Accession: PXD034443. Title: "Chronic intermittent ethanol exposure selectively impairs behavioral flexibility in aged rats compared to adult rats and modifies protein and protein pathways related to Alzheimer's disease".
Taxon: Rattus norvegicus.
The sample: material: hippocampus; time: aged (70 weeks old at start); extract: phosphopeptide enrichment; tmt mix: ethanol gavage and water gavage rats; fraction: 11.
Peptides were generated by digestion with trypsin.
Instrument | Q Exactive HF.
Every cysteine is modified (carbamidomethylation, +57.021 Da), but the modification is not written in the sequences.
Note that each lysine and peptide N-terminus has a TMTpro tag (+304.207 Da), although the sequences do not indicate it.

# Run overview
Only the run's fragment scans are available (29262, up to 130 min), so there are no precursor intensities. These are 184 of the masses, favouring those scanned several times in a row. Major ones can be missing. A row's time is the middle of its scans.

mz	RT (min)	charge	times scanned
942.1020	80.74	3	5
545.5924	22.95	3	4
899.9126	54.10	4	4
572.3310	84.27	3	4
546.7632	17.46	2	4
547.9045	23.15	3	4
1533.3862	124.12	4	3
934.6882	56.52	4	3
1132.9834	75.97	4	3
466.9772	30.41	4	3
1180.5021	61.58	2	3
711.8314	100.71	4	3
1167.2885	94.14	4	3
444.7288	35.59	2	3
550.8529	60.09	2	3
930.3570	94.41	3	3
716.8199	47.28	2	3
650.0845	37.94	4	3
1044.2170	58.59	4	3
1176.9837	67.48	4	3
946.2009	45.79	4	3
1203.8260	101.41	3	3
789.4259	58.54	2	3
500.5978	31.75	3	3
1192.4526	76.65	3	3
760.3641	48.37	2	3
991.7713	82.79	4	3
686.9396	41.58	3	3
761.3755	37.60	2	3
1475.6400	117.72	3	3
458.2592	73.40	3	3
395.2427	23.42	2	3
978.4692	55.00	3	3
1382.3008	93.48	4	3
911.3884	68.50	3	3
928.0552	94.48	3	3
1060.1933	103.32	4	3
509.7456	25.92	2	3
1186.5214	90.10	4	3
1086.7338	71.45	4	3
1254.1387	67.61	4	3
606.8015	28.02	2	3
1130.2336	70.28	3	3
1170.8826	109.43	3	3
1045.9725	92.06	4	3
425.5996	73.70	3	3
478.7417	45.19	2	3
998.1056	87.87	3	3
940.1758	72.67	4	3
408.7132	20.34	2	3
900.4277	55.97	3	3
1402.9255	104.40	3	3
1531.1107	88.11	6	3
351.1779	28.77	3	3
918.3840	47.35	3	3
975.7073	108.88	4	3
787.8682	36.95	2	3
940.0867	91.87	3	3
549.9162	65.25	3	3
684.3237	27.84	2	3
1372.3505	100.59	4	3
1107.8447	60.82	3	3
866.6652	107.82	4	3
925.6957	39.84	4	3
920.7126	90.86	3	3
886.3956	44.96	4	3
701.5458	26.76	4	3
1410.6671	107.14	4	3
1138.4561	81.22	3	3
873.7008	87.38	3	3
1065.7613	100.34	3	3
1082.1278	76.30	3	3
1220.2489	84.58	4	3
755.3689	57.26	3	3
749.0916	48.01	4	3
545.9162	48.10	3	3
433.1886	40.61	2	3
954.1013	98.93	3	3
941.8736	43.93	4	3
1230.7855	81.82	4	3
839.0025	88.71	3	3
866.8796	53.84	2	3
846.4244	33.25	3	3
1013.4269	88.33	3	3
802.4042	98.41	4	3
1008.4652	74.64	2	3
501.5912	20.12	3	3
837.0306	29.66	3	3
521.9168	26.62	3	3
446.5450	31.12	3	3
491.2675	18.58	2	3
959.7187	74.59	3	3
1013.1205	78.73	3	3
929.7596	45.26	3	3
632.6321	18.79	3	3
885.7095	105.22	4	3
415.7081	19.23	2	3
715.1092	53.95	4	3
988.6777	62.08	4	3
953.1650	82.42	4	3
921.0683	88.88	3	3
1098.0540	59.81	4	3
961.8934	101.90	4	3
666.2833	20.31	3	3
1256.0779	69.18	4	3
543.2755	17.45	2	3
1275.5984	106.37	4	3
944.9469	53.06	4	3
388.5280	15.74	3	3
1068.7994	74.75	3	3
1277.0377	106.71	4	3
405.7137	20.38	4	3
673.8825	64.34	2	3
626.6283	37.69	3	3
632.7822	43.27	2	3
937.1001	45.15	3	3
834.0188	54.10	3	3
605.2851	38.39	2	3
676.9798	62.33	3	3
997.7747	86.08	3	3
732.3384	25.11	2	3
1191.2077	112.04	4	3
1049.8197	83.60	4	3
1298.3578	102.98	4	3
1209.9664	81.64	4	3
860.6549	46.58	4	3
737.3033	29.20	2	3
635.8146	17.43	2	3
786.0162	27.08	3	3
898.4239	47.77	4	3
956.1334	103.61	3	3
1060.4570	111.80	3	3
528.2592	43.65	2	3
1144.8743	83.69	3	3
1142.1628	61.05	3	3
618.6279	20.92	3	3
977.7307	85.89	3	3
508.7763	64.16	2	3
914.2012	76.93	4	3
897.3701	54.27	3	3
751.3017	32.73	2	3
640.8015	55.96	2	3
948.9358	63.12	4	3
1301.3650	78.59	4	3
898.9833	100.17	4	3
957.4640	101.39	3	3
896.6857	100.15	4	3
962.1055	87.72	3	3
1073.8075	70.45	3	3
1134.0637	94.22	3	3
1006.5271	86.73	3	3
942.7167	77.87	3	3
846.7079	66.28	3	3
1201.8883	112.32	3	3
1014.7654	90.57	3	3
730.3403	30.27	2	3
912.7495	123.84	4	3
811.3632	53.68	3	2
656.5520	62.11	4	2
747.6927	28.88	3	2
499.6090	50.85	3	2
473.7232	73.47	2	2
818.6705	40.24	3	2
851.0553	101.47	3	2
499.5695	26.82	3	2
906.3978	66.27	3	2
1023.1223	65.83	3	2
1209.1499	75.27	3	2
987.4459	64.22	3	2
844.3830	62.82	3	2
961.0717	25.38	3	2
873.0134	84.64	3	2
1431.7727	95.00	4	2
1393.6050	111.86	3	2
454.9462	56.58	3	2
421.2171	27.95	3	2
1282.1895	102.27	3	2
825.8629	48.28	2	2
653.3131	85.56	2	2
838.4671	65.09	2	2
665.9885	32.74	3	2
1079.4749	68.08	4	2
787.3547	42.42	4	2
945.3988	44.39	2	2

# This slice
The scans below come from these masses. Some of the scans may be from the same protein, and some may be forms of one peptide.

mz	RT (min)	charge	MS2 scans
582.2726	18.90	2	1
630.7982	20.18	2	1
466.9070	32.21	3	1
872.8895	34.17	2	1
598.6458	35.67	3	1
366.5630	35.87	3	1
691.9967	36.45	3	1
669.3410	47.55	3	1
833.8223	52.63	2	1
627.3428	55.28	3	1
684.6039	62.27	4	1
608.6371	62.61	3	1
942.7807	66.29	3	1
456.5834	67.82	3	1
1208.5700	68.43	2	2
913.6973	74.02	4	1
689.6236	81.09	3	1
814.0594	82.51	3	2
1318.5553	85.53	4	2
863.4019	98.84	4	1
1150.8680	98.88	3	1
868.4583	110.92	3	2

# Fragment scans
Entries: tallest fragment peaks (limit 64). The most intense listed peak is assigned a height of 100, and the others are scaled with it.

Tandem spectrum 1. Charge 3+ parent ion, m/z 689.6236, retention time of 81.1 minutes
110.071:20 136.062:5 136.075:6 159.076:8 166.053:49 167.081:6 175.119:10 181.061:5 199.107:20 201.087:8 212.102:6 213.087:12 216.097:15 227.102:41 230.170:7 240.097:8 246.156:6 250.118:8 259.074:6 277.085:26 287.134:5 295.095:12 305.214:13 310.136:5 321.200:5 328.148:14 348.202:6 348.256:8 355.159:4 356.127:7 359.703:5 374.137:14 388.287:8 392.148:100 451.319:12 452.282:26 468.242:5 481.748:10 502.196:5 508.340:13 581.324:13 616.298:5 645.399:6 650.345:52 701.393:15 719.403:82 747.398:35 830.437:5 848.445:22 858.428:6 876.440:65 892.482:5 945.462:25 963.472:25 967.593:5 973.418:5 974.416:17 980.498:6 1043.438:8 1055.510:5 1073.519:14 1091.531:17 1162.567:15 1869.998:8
Fragment matches: 392.15 y3; 876.44 b5-H3PO4; 650.35 b3-H3PO4; 166.05 y1; 227.10 PE internal; 747.40 b4-H3PO4; 277.09 y2-H2O; 452.28 b1; 963.47 b6-H3PO4; 199.11 PE-CO internal; 1091.53 b7-H3PO4; 974.42 b5; 216.10 SQ internal; 1162.57 b8-H3PO4; 374.14 y3-H2O; 328.15 y3-CH4SO; 581.32 b2; 305.21 tag ion; 295.10 y2; 1043.44 b6-H2O; 201.09 AE internal; 159.08 AS internal; 287.13 SQA internal; 502.20 y4-H2O; 355.16 EQP internal
Best candidate: FES(ph)PESQASAEQPEM(ox) (99%)
Source protein: Vacuolar protein sorting-associated protein 26A (Vps26a, Q6AY86)

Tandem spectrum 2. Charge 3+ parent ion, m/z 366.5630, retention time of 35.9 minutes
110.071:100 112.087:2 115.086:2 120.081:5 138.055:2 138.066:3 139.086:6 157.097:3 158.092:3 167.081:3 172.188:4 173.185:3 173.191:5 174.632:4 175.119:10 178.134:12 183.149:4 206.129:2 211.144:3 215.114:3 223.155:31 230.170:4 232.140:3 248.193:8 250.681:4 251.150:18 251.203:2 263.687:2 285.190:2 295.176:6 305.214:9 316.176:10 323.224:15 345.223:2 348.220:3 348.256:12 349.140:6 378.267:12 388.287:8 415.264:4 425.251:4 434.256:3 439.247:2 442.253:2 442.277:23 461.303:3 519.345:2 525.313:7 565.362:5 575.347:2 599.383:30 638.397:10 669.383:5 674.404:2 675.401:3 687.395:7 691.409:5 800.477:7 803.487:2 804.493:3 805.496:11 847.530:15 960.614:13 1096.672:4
Fragment matches: 110.07 imm. H; 442.28 b1; 638.40 b3-H2O; 175.12 y1; 305.21 tag ion; 525.31 y5-H2O; 425.25 y4-NH3; 232.14 y2; 158.09 y1-NH3; 215.11 y2-NH3; 345.22 y3; 112.09 imm. R-NH3
Best candidate: HLTPLGR (95%)
Source protein: Limbic system-associated membrane protein (Lsamp, Q62813)

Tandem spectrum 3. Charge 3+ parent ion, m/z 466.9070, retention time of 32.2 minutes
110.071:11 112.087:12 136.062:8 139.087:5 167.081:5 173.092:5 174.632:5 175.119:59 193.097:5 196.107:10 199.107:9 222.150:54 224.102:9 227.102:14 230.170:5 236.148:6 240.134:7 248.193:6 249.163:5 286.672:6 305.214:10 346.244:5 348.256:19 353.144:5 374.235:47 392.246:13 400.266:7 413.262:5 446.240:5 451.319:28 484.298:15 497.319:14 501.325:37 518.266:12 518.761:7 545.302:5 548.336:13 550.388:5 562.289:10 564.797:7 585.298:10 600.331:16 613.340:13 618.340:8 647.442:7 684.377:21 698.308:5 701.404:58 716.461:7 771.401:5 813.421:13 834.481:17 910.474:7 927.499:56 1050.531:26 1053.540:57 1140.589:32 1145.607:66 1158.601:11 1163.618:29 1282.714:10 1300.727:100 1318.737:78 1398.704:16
Fragment matches: 175.12 y1; 701.40 y6; 927.50 y8; 501.33 y4; 684.38 y6-NH3; 600.33 b3-H3PO4; 1398.70 p; 484.30 y4-NH3; 613.34 y5-NH3; 813.42 y7-NH3; 112.09 imm. R-NH3; 305.21 tag ion; 910.47 y8-NH3; 698.31 b3; 413.26 y3-NH3
Best candidate: S(ph)PEAEAVRR (99%)
Source protein: Spectrin, beta, non-erythrocytic 4 (Sptbn4, A0A0G2K677)

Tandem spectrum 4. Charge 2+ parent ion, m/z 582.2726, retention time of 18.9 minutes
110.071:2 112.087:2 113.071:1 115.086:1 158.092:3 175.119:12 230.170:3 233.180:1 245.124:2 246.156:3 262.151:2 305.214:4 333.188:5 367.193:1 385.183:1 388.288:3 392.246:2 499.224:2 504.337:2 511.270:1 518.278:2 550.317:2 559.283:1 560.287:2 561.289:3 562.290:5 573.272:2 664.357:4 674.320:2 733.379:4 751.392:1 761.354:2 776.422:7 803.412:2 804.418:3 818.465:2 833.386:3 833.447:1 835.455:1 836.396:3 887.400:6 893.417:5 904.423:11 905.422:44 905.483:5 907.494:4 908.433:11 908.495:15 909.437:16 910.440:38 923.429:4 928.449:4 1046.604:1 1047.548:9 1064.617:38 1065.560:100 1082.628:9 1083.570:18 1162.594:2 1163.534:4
Fragment matches: 175.12 y1; 333.19 y3; 733.38 b5-H3PO4; 305.21 tag ion; 664.36 b4; 1163.53 p; 158.09 y1-NH3; 804.42 b6-H3PO4; 262.15 y2; 245.12 y2-NH3; 674.32 y7-H3PO4; 550.32 b3; 112.09 imm. R-NH3; 392.25 b1; 573.27 p-H2O(2+)
Best candidate: STGNS(ph)ASR (90%)
Source protein: CXADR-like membrane protein (Clmp, Q8K1G0)

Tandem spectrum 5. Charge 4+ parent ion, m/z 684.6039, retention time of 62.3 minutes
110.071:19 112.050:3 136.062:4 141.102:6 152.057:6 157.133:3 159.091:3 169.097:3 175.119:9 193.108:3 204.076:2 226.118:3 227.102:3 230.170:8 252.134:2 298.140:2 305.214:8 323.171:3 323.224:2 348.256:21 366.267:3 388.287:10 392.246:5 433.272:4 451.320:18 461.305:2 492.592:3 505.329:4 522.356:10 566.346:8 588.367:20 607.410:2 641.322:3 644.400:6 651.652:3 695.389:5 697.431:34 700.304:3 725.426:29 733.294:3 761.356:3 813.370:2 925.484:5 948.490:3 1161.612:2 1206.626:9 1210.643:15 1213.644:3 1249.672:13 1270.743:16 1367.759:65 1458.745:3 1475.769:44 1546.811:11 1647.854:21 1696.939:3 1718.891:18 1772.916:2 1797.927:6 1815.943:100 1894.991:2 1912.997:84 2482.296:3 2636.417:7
Fragment matches: 1815.94 y18; 1913.00 y19; 1475.77 y14; 725.43 b4-H3PO4; 1647.85 y16; 588.37 b3-H3PO4; 110.07 imm. H; 1718.89 y17; 1249.67 y12; 1546.81 y15; 175.12 y1; 305.21 tag ion; 141.10 PA-CO internal; 1797.93 y18-H2O; 925.48 y9; 392.25 b1; 505.33 b2; 226.12 PQ internal; 1458.75 y14-NH3; 169.10 PA internal; 227.10 PE internal; 492.59 y14(3+); 948.49 y19-NH3(2+); 1161.61 y11-NH3; 298.14 APE internal; 1894.99 y19-H2O
Best candidate: SLT(ph)HPPATAPEAPRPQGGLPSNR (98%)
Source protein: Senataxin (Setx, A0A8I5ZYQ6)

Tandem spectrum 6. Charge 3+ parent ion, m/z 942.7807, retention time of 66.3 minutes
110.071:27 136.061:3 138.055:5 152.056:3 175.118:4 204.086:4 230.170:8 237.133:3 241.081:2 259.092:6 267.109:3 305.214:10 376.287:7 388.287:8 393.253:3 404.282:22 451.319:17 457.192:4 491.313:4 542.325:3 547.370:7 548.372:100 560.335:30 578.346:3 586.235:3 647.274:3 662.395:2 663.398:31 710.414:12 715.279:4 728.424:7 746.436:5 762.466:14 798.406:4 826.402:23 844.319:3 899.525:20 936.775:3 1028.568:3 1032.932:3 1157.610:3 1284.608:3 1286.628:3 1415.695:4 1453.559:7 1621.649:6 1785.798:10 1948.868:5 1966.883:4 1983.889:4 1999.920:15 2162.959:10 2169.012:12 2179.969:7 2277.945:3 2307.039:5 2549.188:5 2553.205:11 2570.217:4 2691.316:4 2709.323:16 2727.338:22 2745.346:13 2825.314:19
Fragment matches: 548.37 y2; 663.40 y3; 560.34 b3-H3PO4; 110.07 imm. H; 826.40 b5; 404.28 b1; 899.53 y5; 451.32 y1; 762.47 y4; 2169.01 y16; 305.21 tag ion; 1785.80 y12-NH3; 728.42 b5-H3PO4; 376.29 a1; 259.09 EE internal; 457.19 PTEE internal; 1983.89 y14-NH3; 1966.88 b15-H3PO4; 798.41 a5; 715.28 PTEEEE internal; 1415.70 y9; 491.31 b2; 1032.93 b15(2+); 936.78 p-H2O(3+); 586.24 PTEEE internal; 267.11 EH internal; 1028.57 y6; 237.13 HV internal; 1157.61 y7; 241.08 EE-H2O internal
Best candidate: VSS(ph)PAPTEEEEEEEHVDPK (80%); or VSSPAPT(ph)EEEEEEEHVDPK (20%)
Positional isomers that this scan does not fully resolve.
Source protein: AT-rich interaction domain 1A (Arid1a, D4A3E3)

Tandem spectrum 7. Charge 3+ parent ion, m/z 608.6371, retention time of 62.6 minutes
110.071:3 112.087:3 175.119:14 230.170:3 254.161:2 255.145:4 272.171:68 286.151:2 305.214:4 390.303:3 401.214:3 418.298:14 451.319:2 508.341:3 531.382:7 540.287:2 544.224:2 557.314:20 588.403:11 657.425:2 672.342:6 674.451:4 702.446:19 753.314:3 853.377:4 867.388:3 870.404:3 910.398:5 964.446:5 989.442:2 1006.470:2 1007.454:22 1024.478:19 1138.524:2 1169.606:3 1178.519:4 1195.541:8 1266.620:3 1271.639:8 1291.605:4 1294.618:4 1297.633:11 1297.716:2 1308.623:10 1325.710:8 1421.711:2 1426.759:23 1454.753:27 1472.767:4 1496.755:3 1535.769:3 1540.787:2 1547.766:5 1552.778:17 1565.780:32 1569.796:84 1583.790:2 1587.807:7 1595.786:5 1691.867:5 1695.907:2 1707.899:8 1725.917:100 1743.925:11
Fragment matches: 272.17 y2; 1454.75 b11-H3PO4; 557.31 y4; 702.45 b4; 1024.48 y9-H3PO4; 418.30 b1; 175.12 y1; 588.40 b3; 1308.62 y12-H3PO4; 1195.54 y11-H3PO4; 1325.71 b10-H3PO4; 531.38 b2; 672.34 y5; 255.15 y2-NH3; 674.45 a4; 305.21 tag ion; 390.30 a1; 870.40 y7-H3PO4; 112.09 imm. R-NH3; 401.21 y3; 1169.61 b9-H3PO4; 540.29 y4-NH3; 254.16 y2-H2O; 1138.52 y10-H3PO4
Best candidate: LLGNPGS(ph)EDREPR (99%)
Source protein: (3R)-3-hydroxyacyl-CoA dehydrogenase (Hsd17b8, Q6MGB5)

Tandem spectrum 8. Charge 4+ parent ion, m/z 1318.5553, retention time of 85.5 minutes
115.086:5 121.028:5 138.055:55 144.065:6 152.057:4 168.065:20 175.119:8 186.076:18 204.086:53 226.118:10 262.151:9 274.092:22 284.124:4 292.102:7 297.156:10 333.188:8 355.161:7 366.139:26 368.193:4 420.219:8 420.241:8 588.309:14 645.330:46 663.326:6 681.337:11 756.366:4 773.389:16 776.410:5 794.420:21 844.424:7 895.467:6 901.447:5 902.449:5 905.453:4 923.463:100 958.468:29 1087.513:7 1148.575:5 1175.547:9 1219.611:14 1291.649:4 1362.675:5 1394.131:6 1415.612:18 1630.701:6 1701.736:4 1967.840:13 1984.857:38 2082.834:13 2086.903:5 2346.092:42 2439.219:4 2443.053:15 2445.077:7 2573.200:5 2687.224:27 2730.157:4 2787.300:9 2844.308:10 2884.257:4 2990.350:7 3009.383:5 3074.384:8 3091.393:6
Fragment matches: no ion series assigned
Best candidate: none found

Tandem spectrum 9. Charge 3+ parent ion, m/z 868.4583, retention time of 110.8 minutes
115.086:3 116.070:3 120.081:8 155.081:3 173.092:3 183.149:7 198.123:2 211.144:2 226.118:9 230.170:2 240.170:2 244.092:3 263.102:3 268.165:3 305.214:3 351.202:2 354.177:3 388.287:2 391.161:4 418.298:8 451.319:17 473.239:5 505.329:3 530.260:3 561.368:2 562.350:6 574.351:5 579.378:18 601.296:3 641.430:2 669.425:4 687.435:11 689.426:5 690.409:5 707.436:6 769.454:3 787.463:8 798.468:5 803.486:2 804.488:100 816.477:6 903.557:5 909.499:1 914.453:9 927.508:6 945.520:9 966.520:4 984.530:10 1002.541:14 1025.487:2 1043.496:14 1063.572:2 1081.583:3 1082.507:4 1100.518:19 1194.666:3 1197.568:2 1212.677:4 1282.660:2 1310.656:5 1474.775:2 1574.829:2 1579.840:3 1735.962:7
Fragment matches: 804.49 y4; 1100.52 b7; 579.38 y2; 451.32 y1; 1002.54 b7-H3PO4; 1043.50 b6; 687.44 b4-H3PO4; 914.45 b5; 945.52 b6-H3PO4; 226.12 PQ internal; 787.46 y4-NH3; 120.08 imm. F; 418.30 b1; 183.15 PL-CO internal; 707.44 y3; 562.35 y2-NH3; 816.48 b5-H3PO4; 574.35 b3-H3PO4; 473.24 PLFD internal; 689.43 y3-H2O; 1310.66 b9; 690.41 y3-NH3; 903.56 y5; 1212.68 b9-H3PO4; 966.52 y14(2+); 391.16 FDQ internal; 1082.51 b7-H2O; 244.09 DQ internal; 305.21 tag ion; 354.18 PQQ internal; 263.10 FD internal; 601.30 PLFDQ internal; 268.17 GPL internal; 155.08 GP internal; 505.33 b2; 211.14 PL internal; 1474.78 b11-H3PO4; 198.12 PQ-CO internal; 1282.66 a9; 1025.49 b6-H2O; 1197.57 b8; 561.37 y2-H2O
Best candidate: LSS(ph)IEEGPLFDQVPQQK (98%)
Source protein: Microtubule-associated protein (Map4, A0A8I5ZRQ1)

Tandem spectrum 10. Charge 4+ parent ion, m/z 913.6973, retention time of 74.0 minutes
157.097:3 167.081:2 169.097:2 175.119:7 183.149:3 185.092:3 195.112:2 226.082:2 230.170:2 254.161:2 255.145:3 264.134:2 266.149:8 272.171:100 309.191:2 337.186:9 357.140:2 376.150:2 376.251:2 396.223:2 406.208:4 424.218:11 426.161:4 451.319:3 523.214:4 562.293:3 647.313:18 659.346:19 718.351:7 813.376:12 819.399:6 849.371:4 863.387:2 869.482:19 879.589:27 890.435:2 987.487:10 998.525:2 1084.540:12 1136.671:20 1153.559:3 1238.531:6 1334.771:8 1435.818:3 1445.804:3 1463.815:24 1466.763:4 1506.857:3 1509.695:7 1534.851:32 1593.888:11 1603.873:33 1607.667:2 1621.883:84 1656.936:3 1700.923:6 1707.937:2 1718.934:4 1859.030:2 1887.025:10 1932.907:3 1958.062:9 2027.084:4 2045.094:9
Fragment matches: 272.17 y2; 1621.88 b10; 1603.87 b10-H2O; 1534.85 b9; 879.59 b3; 1463.82 b8; 1136.67 b5; 647.31 y5; 1084.54 y10; 424.22 PPAAS internal; 1593.89 a10; 987.49 y9; 1887.03 b13; 2045.09 b15; 337.19 PPAA internal; 1958.06 b14; 266.15 PPA internal; 1334.77 b7; 718.35 y6; 175.12 y1; 1509.70 y15-H3PO4; 819.40 y7; 1700.92 b11-H2O; 2027.08 b15-H2O; 1718.93 b11; 1932.91 y20-H3PO4; 1506.86 a9; 255.15 y2-NH3; 185.09 SP internal; 1153.56 y11-H3PO4; 1435.82 a8; 1445.80 b8-H2O; 157.10 SP-CO internal; 890.44 y8; 376.15 PYD internal; 357.14 PSGD internal; 167.08 SP-H2O internal; 1607.67 y15; 376.25 b1; 195.11 PP internal; 169.10 PA internal; 254.16 y2-H2O; 1859.03 a13
Best candidate: AAKPCPTEASPPAASPSGDS(ph)PPATAPYDPR (90%); or AAKPCPTEASPPAASPS(ph)GDSPPATAPYDPR (10%)
Positional isomers that this scan does not fully resolve.
Source protein: Zinc finger CCCH-type containing 4 (Zc3h4, A0A8I6G746)

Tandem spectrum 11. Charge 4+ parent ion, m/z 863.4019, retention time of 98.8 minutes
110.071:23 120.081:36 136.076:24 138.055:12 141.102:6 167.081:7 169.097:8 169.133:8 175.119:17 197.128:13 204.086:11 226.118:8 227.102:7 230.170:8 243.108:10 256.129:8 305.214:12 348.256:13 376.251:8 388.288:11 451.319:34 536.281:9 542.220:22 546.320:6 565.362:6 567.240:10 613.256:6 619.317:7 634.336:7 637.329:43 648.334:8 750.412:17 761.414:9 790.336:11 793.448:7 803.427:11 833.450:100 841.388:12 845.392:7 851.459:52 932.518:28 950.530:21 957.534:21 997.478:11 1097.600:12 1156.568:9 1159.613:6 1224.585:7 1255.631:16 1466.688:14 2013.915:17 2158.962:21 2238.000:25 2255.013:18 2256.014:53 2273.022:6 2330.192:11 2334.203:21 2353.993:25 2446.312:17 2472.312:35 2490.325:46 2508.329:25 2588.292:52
Fragment matches: 833.45 b5-H2O; 2256.01 y22-H3PO4; 851.46 b5; 637.33 b3; 120.08 imm. F; 932.52 b6-H2O; 2353.99 y22; 110.07 imm. H; 542.22 y5; 2158.96 y21-H3PO4; 950.53 b6; 750.41 b4; 1466.69 y14; 348.26 a1; 1097.60 b7; 305.21 tag ion; 243.11 y2; 567.24 PPEEN internal; 536.28 b2; 256.13 SAP internal; 169.10 AP internal; 376.25 b1; 227.10 PE internal; 845.39 y17-H3PO4(2+); 619.32 b3-H2O; 141.10 AP-CO internal; 613.26 y6
Best candidate: ACTLTVFPPEENPGS(ph)PSRESPLSAPSDHS (85%); or ACTLTVFPPEENPGSPSRES(ph)PLSAPSDHS (5%); or ACTLTVFPPEENPGSPSRESPLS(ph)APSDHS (5%)
Positional isomers that this scan does not fully resolve.
Source protein: Kelch-like 9 (Drosophila) (Klhl9, B5DEL5)

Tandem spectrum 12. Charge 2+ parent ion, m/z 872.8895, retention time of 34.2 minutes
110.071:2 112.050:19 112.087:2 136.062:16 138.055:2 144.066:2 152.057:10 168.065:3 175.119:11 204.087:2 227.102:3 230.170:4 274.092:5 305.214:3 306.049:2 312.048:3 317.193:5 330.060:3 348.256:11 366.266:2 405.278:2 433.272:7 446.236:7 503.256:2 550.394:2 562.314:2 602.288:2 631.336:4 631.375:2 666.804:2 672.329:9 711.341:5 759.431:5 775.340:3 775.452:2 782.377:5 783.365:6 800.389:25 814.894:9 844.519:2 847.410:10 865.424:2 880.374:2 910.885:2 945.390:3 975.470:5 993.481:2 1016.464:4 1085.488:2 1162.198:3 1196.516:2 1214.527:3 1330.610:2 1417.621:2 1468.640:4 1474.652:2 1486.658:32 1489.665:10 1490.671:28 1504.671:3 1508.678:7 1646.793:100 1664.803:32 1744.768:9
Fragment matches: 800.39 y7; 175.12 y1; 847.41 b5-H3PO4; 672.33 y6; 1744.77 p; 433.27 b1; 446.24 y4; 783.37 y7-NH3; 317.19 y3; 782.38 y7-H2O; 975.47 b6-H3PO4; 631.34 b3-H3PO4; 1016.46 y9; 1214.53 y11-H3PO4; 945.39 b5; 305.21 tag ion; 1085.49 y10-H3PO4; 405.28 a1; 562.31 b2; 112.09 imm. R-NH3; 1330.61 b9-H3PO4
Best candidate: QES(ph)TDQPEEAAR (98%)
Source protein: Spectrin, beta, non-erythrocytic 4 (Sptbn4, A0A0G2K677)

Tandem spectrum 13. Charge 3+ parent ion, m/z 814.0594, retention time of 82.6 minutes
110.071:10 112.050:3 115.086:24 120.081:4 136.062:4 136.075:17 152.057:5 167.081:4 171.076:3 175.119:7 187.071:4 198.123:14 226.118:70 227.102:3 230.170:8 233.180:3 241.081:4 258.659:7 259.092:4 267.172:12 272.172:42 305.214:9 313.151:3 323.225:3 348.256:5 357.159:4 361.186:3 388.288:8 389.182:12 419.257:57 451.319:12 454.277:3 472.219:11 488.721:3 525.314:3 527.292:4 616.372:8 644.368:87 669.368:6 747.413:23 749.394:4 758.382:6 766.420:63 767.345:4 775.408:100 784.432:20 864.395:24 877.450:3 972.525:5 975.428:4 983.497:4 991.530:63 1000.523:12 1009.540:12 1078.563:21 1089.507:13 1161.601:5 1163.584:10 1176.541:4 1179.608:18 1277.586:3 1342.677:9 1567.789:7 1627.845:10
Fragment matches: 775.41 b4; 644.37 b3; 226.12 PQ internal; 991.53 y10-H3PO4; 766.42 y8-H3PO4; 419.26 b1; 272.17 y2; 864.40 y8; 747.41 a4; 1078.56 y11-H3PO4; 1179.61 y12-H3PO4; 136.08 imm. Y; 198.12 PQ-CO internal; 1089.51 y10; 1000.52 b6; 389.18 PQY internal; 1163.58 b7; 1342.68 y13-H3PO4; 305.21 tag ion; 616.37 a3; 175.12 y1; 1567.79 y15-H3PO4; 758.38 b4-NH3; 669.37 y7-H3PO4; 972.53 a6; 357.16 PQM internal; 1176.54 y11; 975.43 y9-NH3; 983.50 b6-NH3; 767.35 y7; 454.28 y4-H3PO4; 525.31 y5-H3PO4; 313.15 SPQ internal; 1277.59 y12
Best candidate: NPQMPQYTSPQPGSALS(ph)PR (99%)
Source protein: AT-rich interaction domain 1A (Arid1a, D4A3E3)

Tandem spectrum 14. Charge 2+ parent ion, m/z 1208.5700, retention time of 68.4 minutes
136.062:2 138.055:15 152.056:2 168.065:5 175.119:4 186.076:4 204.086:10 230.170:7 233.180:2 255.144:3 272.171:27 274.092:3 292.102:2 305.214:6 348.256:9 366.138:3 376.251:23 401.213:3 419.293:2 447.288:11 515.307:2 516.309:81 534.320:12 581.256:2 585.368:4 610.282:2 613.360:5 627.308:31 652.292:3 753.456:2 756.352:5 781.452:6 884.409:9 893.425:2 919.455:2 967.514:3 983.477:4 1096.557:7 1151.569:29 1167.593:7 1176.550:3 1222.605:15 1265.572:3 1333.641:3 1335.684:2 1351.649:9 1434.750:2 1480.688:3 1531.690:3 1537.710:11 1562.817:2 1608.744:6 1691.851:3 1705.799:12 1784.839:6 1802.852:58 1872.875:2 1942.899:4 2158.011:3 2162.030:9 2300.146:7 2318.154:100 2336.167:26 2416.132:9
Fragment matches: 516.31 b3-H3PO4; 1802.85 y17; 627.31 y5; 1151.57 y10; 272.17 y2; 376.25 b1; 1222.61 y11; 1705.80 y16; 447.29 b2; 1537.71 y14; 1351.65 y12; 2416.13 p; 884.41 y7; 348.26 a1; 1096.56 b9-H3PO4; 1167.59 b10-H3PO4; 1608.74 y15; 1784.84 y17-H2O; 305.21 tag ion; 781.45 b6-H3PO4; 613.36 b4-H3PO4; 756.35 y6; 175.12 y1; 983.48 y8; 1942.90 y19-H3PO4; 967.51 b8-H3PO4; 1691.85 b15-H3PO4; 401.21 y3; 1333.64 y12-H2O; 255.14 y2-NH3; 1480.69 y13; 1265.57 b10; 1434.75 b13-H3PO4; 1562.82 b14-H3PO4; 1335.68 b12-H3PO4; 610.28 y5-NH3; 419.29 a2; 581.26 PPAGEE internal
Best candidate: AAS(ph)PPAGEEAPAVQEPEEPR (99%)
Source protein: Farnesyl diphosphate synthase (Rusc1, A0A8I5Y687)

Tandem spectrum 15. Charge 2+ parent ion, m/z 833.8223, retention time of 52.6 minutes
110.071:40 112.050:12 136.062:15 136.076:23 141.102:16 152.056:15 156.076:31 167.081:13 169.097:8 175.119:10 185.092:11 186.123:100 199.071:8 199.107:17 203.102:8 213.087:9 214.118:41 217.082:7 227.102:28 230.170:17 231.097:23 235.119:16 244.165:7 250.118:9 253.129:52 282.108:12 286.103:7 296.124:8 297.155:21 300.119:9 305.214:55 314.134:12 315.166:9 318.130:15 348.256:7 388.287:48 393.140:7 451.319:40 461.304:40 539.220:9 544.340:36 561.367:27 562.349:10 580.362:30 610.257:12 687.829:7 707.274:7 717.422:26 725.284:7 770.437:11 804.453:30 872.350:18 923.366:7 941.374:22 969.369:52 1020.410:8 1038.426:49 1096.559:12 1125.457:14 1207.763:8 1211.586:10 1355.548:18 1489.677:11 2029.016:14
Fragment matches: no ion series assigned
Best candidate: none found

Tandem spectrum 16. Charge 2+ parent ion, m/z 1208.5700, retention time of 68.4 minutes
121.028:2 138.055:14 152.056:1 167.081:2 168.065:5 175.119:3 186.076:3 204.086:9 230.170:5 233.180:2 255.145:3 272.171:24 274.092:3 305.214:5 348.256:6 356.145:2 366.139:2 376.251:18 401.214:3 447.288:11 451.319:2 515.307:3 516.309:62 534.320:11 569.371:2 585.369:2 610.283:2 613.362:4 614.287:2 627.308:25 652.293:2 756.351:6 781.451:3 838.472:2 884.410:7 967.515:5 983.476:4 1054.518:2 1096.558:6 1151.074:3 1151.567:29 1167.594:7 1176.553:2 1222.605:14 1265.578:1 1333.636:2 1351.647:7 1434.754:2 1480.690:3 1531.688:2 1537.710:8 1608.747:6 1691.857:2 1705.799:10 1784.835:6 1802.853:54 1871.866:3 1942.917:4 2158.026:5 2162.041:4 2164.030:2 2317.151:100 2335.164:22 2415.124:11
The same precursor as scan 14 and at about the same time. The peaks in common include scan 14's y10, y11, y12, y13, y14, y15, y16 and y17.
Fragment matches: 516.31 b3-H3PO4; 1802.85 y17; 1151.57 y10; 627.31 y5; 272.17 y2; 376.25 b1; 1222.61 y11; 447.29 b2; 1705.80 y16; 1537.71 y14; 1351.65 y12; 884.41 y7; 1167.59 b10-H3PO4; 1608.75 y15; 348.26 a1; 1096.56 b9-H3PO4; 1784.84 y17-H2O; 756.35 y6; 967.52 b8-H3PO4; 305.21 tag ion; 983.48 y8; 613.36 b4-H3PO4; 1942.92 y19-H3PO4; 1871.87 y18-H3PO4; 401.21 y3; 781.45 b6-H3PO4; 1480.69 y13; 175.12 y1; 255.15 y2-NH3; 610.28 y5-NH3; 1054.52 y9; 1434.75 b13-H3PO4; 614.29 b3; 1691.86 b15-H3PO4; 1333.64 y12-H2O; 356.15 EPE internal; 838.47 b7-H3PO4; 1265.58 b10
Best candidate: AAS(ph)PPAGEEAPAVQEPEEPR (99%)
Source protein: Farnesyl diphosphate synthase (Rusc1, A0A8I5Y687)

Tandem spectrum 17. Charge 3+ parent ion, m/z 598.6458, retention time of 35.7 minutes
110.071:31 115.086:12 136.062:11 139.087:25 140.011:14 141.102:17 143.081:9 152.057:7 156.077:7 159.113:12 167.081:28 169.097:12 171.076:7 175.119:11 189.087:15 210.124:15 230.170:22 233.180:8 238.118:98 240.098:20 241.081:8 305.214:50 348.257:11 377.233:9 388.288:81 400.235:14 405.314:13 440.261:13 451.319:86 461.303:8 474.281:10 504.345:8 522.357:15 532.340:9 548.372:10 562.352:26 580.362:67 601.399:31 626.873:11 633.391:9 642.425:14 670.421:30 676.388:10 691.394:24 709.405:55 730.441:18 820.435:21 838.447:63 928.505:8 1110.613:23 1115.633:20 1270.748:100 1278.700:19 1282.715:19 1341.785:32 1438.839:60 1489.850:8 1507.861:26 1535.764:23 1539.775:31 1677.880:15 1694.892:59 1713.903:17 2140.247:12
Fragment matches: no ion series assigned
Best candidate: no peptide assigned

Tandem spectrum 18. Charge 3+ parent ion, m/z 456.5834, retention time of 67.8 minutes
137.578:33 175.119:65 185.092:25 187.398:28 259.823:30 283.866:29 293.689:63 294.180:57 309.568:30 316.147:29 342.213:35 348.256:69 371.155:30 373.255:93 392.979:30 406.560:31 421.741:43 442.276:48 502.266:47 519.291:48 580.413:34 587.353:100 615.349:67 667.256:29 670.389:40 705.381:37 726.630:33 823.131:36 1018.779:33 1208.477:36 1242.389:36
Fragment matches: no ion series assigned
Best candidate: unknown

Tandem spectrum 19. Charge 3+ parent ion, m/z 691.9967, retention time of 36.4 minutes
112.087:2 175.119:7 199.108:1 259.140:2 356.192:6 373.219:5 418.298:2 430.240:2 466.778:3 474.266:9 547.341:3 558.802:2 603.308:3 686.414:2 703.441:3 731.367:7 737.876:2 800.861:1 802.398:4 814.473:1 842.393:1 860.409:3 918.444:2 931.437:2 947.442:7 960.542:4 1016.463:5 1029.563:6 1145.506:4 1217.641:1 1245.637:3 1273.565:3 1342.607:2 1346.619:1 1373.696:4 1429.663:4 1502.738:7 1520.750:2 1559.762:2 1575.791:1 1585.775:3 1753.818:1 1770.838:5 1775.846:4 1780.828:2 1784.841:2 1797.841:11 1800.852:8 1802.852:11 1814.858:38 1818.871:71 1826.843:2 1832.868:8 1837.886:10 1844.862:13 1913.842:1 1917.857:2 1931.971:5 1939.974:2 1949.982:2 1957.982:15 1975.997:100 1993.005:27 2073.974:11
Fragment matches: 2073.97 p; 474.27 y4; 1502.74 b10-H3PO4; 175.12 y1; 947.44 y8; 731.37 y6; 1029.56 b6-H3PO4; 356.19 y3-NH3; 373.22 y3; 1016.46 y9-H3PO4; 802.40 b11-H3PO4(2+); 1373.70 b9-H3PO4; 960.54 b5; 1145.51 y10-H3PO4; 1429.66 y12-H3PO4; 703.44 b3; 860.41 y7; 1245.64 b8-H3PO4; 603.31 y5; 1273.57 y11-H3PO4; 547.34 b2; 418.30 b1; 686.41 b3-NH3; 558.80 b7-H3PO4(2+); 259.14 y2-NH3; 112.09 imm. R-NH3; 800.86 b10(2+); 814.47 b4-NH3; 842.39 y7-H2O
Best candidate: IERQES(ph)SEQETPTR (95%)
Source protein: Spectrin, beta, non-erythrocytic 4 (Sptbn4, A0A0G2K677)

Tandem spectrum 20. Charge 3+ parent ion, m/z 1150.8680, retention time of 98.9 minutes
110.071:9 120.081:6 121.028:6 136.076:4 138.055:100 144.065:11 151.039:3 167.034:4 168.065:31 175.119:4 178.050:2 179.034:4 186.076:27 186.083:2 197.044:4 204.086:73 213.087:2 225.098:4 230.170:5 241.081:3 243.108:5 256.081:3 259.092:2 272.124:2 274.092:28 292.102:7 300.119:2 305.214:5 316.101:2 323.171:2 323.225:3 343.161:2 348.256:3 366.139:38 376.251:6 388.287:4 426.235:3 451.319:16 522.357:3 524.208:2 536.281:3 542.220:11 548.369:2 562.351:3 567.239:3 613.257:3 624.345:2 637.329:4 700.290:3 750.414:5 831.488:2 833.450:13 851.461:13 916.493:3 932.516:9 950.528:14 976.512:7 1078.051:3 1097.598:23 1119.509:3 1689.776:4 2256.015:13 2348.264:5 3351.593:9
Same neutral mass as scan 11, at another charge and at about the same time. A modification may sit on another residue here, which would move the fragments between the two sites. The peaks in common include that scan's b3, b4, b5, b6, b7, y2, y5 and y6.
Fragment matches: 1097.60 b7; 950.53 b6; 2256.02 y22-H3PO4; 851.46 b5; 833.45 b5-H2O; 542.22 y5; 932.52 b6-H2O; 110.07 imm. H; 120.08 imm. F; 376.25 b1; 305.21 tag ion; 750.41 b4; 243.11 y2; 1689.78 y17-H3PO4; 637.33 b3; 225.10 y2-H2O; 348.26 a1; 536.28 b2; 613.26 y6; 700.29 y7; 567.24 PPEEN internal; 524.21 y5-H2O; 343.16 SAPS internal; 272.12 SPS internal; 300.12 PSD internal
Best candidate: ACTLTVFPPEENPGSPSRES(ph)PLSAPSDHS (60%); or ACTLTVFPPEENPGS(ph)PSRESPLSAPSDHS (20%); or ACTLTVFPPEENPGSPS(ph)RESPLSAPSDHS (10%)
Positional isomers that this scan does not fully resolve.
Source protein: Kelch-like 9 (Drosophila) (Klhl9, B5DEL5)

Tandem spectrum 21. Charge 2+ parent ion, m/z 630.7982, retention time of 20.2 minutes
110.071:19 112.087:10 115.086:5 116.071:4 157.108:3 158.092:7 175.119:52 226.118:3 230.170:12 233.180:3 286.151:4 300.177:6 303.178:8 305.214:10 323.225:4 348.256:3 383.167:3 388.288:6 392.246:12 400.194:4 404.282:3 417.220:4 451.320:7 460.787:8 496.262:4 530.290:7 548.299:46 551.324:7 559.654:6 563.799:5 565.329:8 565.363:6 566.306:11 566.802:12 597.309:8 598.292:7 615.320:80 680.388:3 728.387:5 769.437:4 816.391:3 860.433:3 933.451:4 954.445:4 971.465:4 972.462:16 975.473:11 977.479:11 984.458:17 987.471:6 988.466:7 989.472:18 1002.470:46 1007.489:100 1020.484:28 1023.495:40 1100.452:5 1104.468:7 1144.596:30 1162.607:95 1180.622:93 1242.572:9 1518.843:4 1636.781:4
Fragment matches: 615.32 y5; 175.12 y1; 548.30 b3-H3PO4; 392.25 b1; 112.09 imm. R-NH3; 305.21 tag ion; 303.18 y2; 597.31 y5-H2O; 158.09 y1-NH3; 598.29 y5-NH3; 286.15 y2-NH3; 400.19 y3-NH3; 417.22 y3; 157.11 y1-H2O
Best candidate: SSS(ph)PTNQR (90%); or SS(ph)SPTNQR (10%)
Positional isomers that this scan does not fully resolve.
Source protein: YEATS domain-containing protein 2 (Yeats2, A6JSC0)

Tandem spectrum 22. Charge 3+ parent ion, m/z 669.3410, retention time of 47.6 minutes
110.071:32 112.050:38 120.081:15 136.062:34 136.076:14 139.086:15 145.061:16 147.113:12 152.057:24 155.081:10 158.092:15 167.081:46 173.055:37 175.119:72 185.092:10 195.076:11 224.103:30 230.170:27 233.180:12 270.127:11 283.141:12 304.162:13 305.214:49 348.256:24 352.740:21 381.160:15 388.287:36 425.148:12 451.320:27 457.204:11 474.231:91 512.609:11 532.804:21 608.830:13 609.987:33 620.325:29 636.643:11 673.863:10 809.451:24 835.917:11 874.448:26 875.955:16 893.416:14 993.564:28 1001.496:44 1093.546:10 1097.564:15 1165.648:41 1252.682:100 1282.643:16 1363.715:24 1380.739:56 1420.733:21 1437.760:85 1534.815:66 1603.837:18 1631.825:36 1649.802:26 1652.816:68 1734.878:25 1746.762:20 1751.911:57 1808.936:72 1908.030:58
Fragment matches: 1252.68 y9; 474.23 y4; 1437.76 y11; 175.12 y1; 1534.82 y12; 1380.74 y10; 305.21 tag ion; 1165.65 y8; 993.56 y6; 1363.72 y10-NH3; 532.80 y7(2+); 1420.73 y11-NH3; 158.09 y1-NH3; 283.14 PGQ internal; 457.20 y4-NH3
Best candidate: S(ph)PGQSTASKPSDR (90%)
Source protein: Guanine nucleotide-binding protein-like 3 (Gnl3, Q811S9)

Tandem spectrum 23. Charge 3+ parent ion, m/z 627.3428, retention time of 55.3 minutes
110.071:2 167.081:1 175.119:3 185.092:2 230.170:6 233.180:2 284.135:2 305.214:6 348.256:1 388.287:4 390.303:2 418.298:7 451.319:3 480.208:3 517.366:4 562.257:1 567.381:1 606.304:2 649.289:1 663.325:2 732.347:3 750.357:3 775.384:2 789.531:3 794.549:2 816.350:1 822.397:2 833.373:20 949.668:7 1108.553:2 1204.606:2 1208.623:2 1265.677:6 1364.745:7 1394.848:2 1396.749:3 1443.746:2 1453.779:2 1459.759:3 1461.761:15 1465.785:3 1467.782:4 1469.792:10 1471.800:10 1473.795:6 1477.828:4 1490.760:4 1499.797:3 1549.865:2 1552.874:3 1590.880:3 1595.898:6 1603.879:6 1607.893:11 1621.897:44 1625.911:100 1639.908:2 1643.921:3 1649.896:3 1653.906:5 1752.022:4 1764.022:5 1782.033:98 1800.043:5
Fragment matches: 833.37 y9-H3PO4; 1364.75 y11-H3PO4; 418.30 b1; 949.67 b3; 1265.68 y10-H3PO4; 305.21 tag ion; 517.37 b2; 175.12 y1; 1394.85 b8; 390.30 a1; 567.38 b5(2+); 649.29 y7-H3PO4; 562.26 y6-H3PO4
Best candidate: LVKPSSSSS(ph)GSR (45%); or LVKPSSSSSGS(ph)R (30%); or LVKPSSSS(ph)SGSR (5%); or LVKPSSS(ph)SSGSR (5%)
Positional isomers that this scan does not fully resolve.
Source protein: CXADR-like membrane protein (Clmp, Q8K1G0)

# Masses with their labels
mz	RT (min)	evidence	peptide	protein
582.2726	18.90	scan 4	STGNS(ph)ASR	Clmp
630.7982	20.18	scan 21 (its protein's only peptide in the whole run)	SSS(ph)PTNQR (site uncertain)	Yeats2 (rests on one peptide)
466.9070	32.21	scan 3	S(ph)PEAEAVRR	Sptbn4
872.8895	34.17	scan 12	QES(ph)TDQPEEAAR	Sptbn4
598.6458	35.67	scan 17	unlabelled	-
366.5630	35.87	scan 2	HLTPLGR	Lsamp
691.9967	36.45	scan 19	IERQES(ph)SEQETPTR	Sptbn4
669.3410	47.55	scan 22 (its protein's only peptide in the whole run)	S(ph)PGQSTASKPSDR	Gnl3 (rests on one peptide)
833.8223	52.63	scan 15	unlabelled	-
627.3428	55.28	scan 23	LVKPSSSSS(ph)GSR (site uncertain)	Clmp
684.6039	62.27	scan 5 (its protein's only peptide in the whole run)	SLT(ph)HPPATAPEAPRPQGGLPSNR	Setx (rests on one peptide)
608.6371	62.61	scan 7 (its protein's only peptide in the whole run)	LLGNPGS(ph)EDREPR	Hsd17b8 (rests on one peptide)
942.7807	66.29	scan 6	VSS(ph)PAPTEEEEEEEHVDPK (site uncertain)	Arid1a
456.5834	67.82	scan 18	unlabelled	-
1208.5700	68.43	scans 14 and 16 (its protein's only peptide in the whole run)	AAS(ph)PPAGEEAPAVQEPEEPR	Rusc1 (rests on one peptide)
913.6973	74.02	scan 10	AAKPCPTEASPPAASPSGDS(ph)PPATAPYDPR (site uncertain)	Zc3h4
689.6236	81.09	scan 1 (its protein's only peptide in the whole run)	FES(ph)PESQASAEQPEM(ox)	Vps26a (rests on one peptide)
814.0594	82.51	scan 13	NPQMPQYTSPQPGSALS(ph)PR	Arid1a
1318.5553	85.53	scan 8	unlabelled	-
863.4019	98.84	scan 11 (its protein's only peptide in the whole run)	ACTLTVFPPEENPGS(ph)PSRESPLSAPSDHS (site uncertain)	Klhl9 (rests on one peptide)
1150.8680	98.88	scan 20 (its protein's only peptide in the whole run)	ACTLTVFPPEENPGSPSRES(ph)PLSAPSDHS (site uncertain)	Klhl9 (rests on one peptide)
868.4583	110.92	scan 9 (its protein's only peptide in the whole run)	LSS(ph)IEEGPLFDQVPQQK	Map4 (rests on one peptide)

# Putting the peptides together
- Scans 3, 12 and 19: 3 peptides of Spectrin, beta, non-erythrocytic 4 (Sptbn4, A0A0G2K677). These scans cover residues 1630-1638, 2296-2307 and 2344-2357 of its 2609 residues.
- Scans 4 and 23: 2 peptides of CXADR-like membrane protein (Clmp, Q8K1G0). These scans cover residues 283-294 and 305-312 of its 372 residues.
- Scans 6 and 13: 2 peptides of AT-rich interaction domain 1A (Arid1a, D4A3E3). These scans cover residues 753-771 and 1761-1779 of its 2291 residues.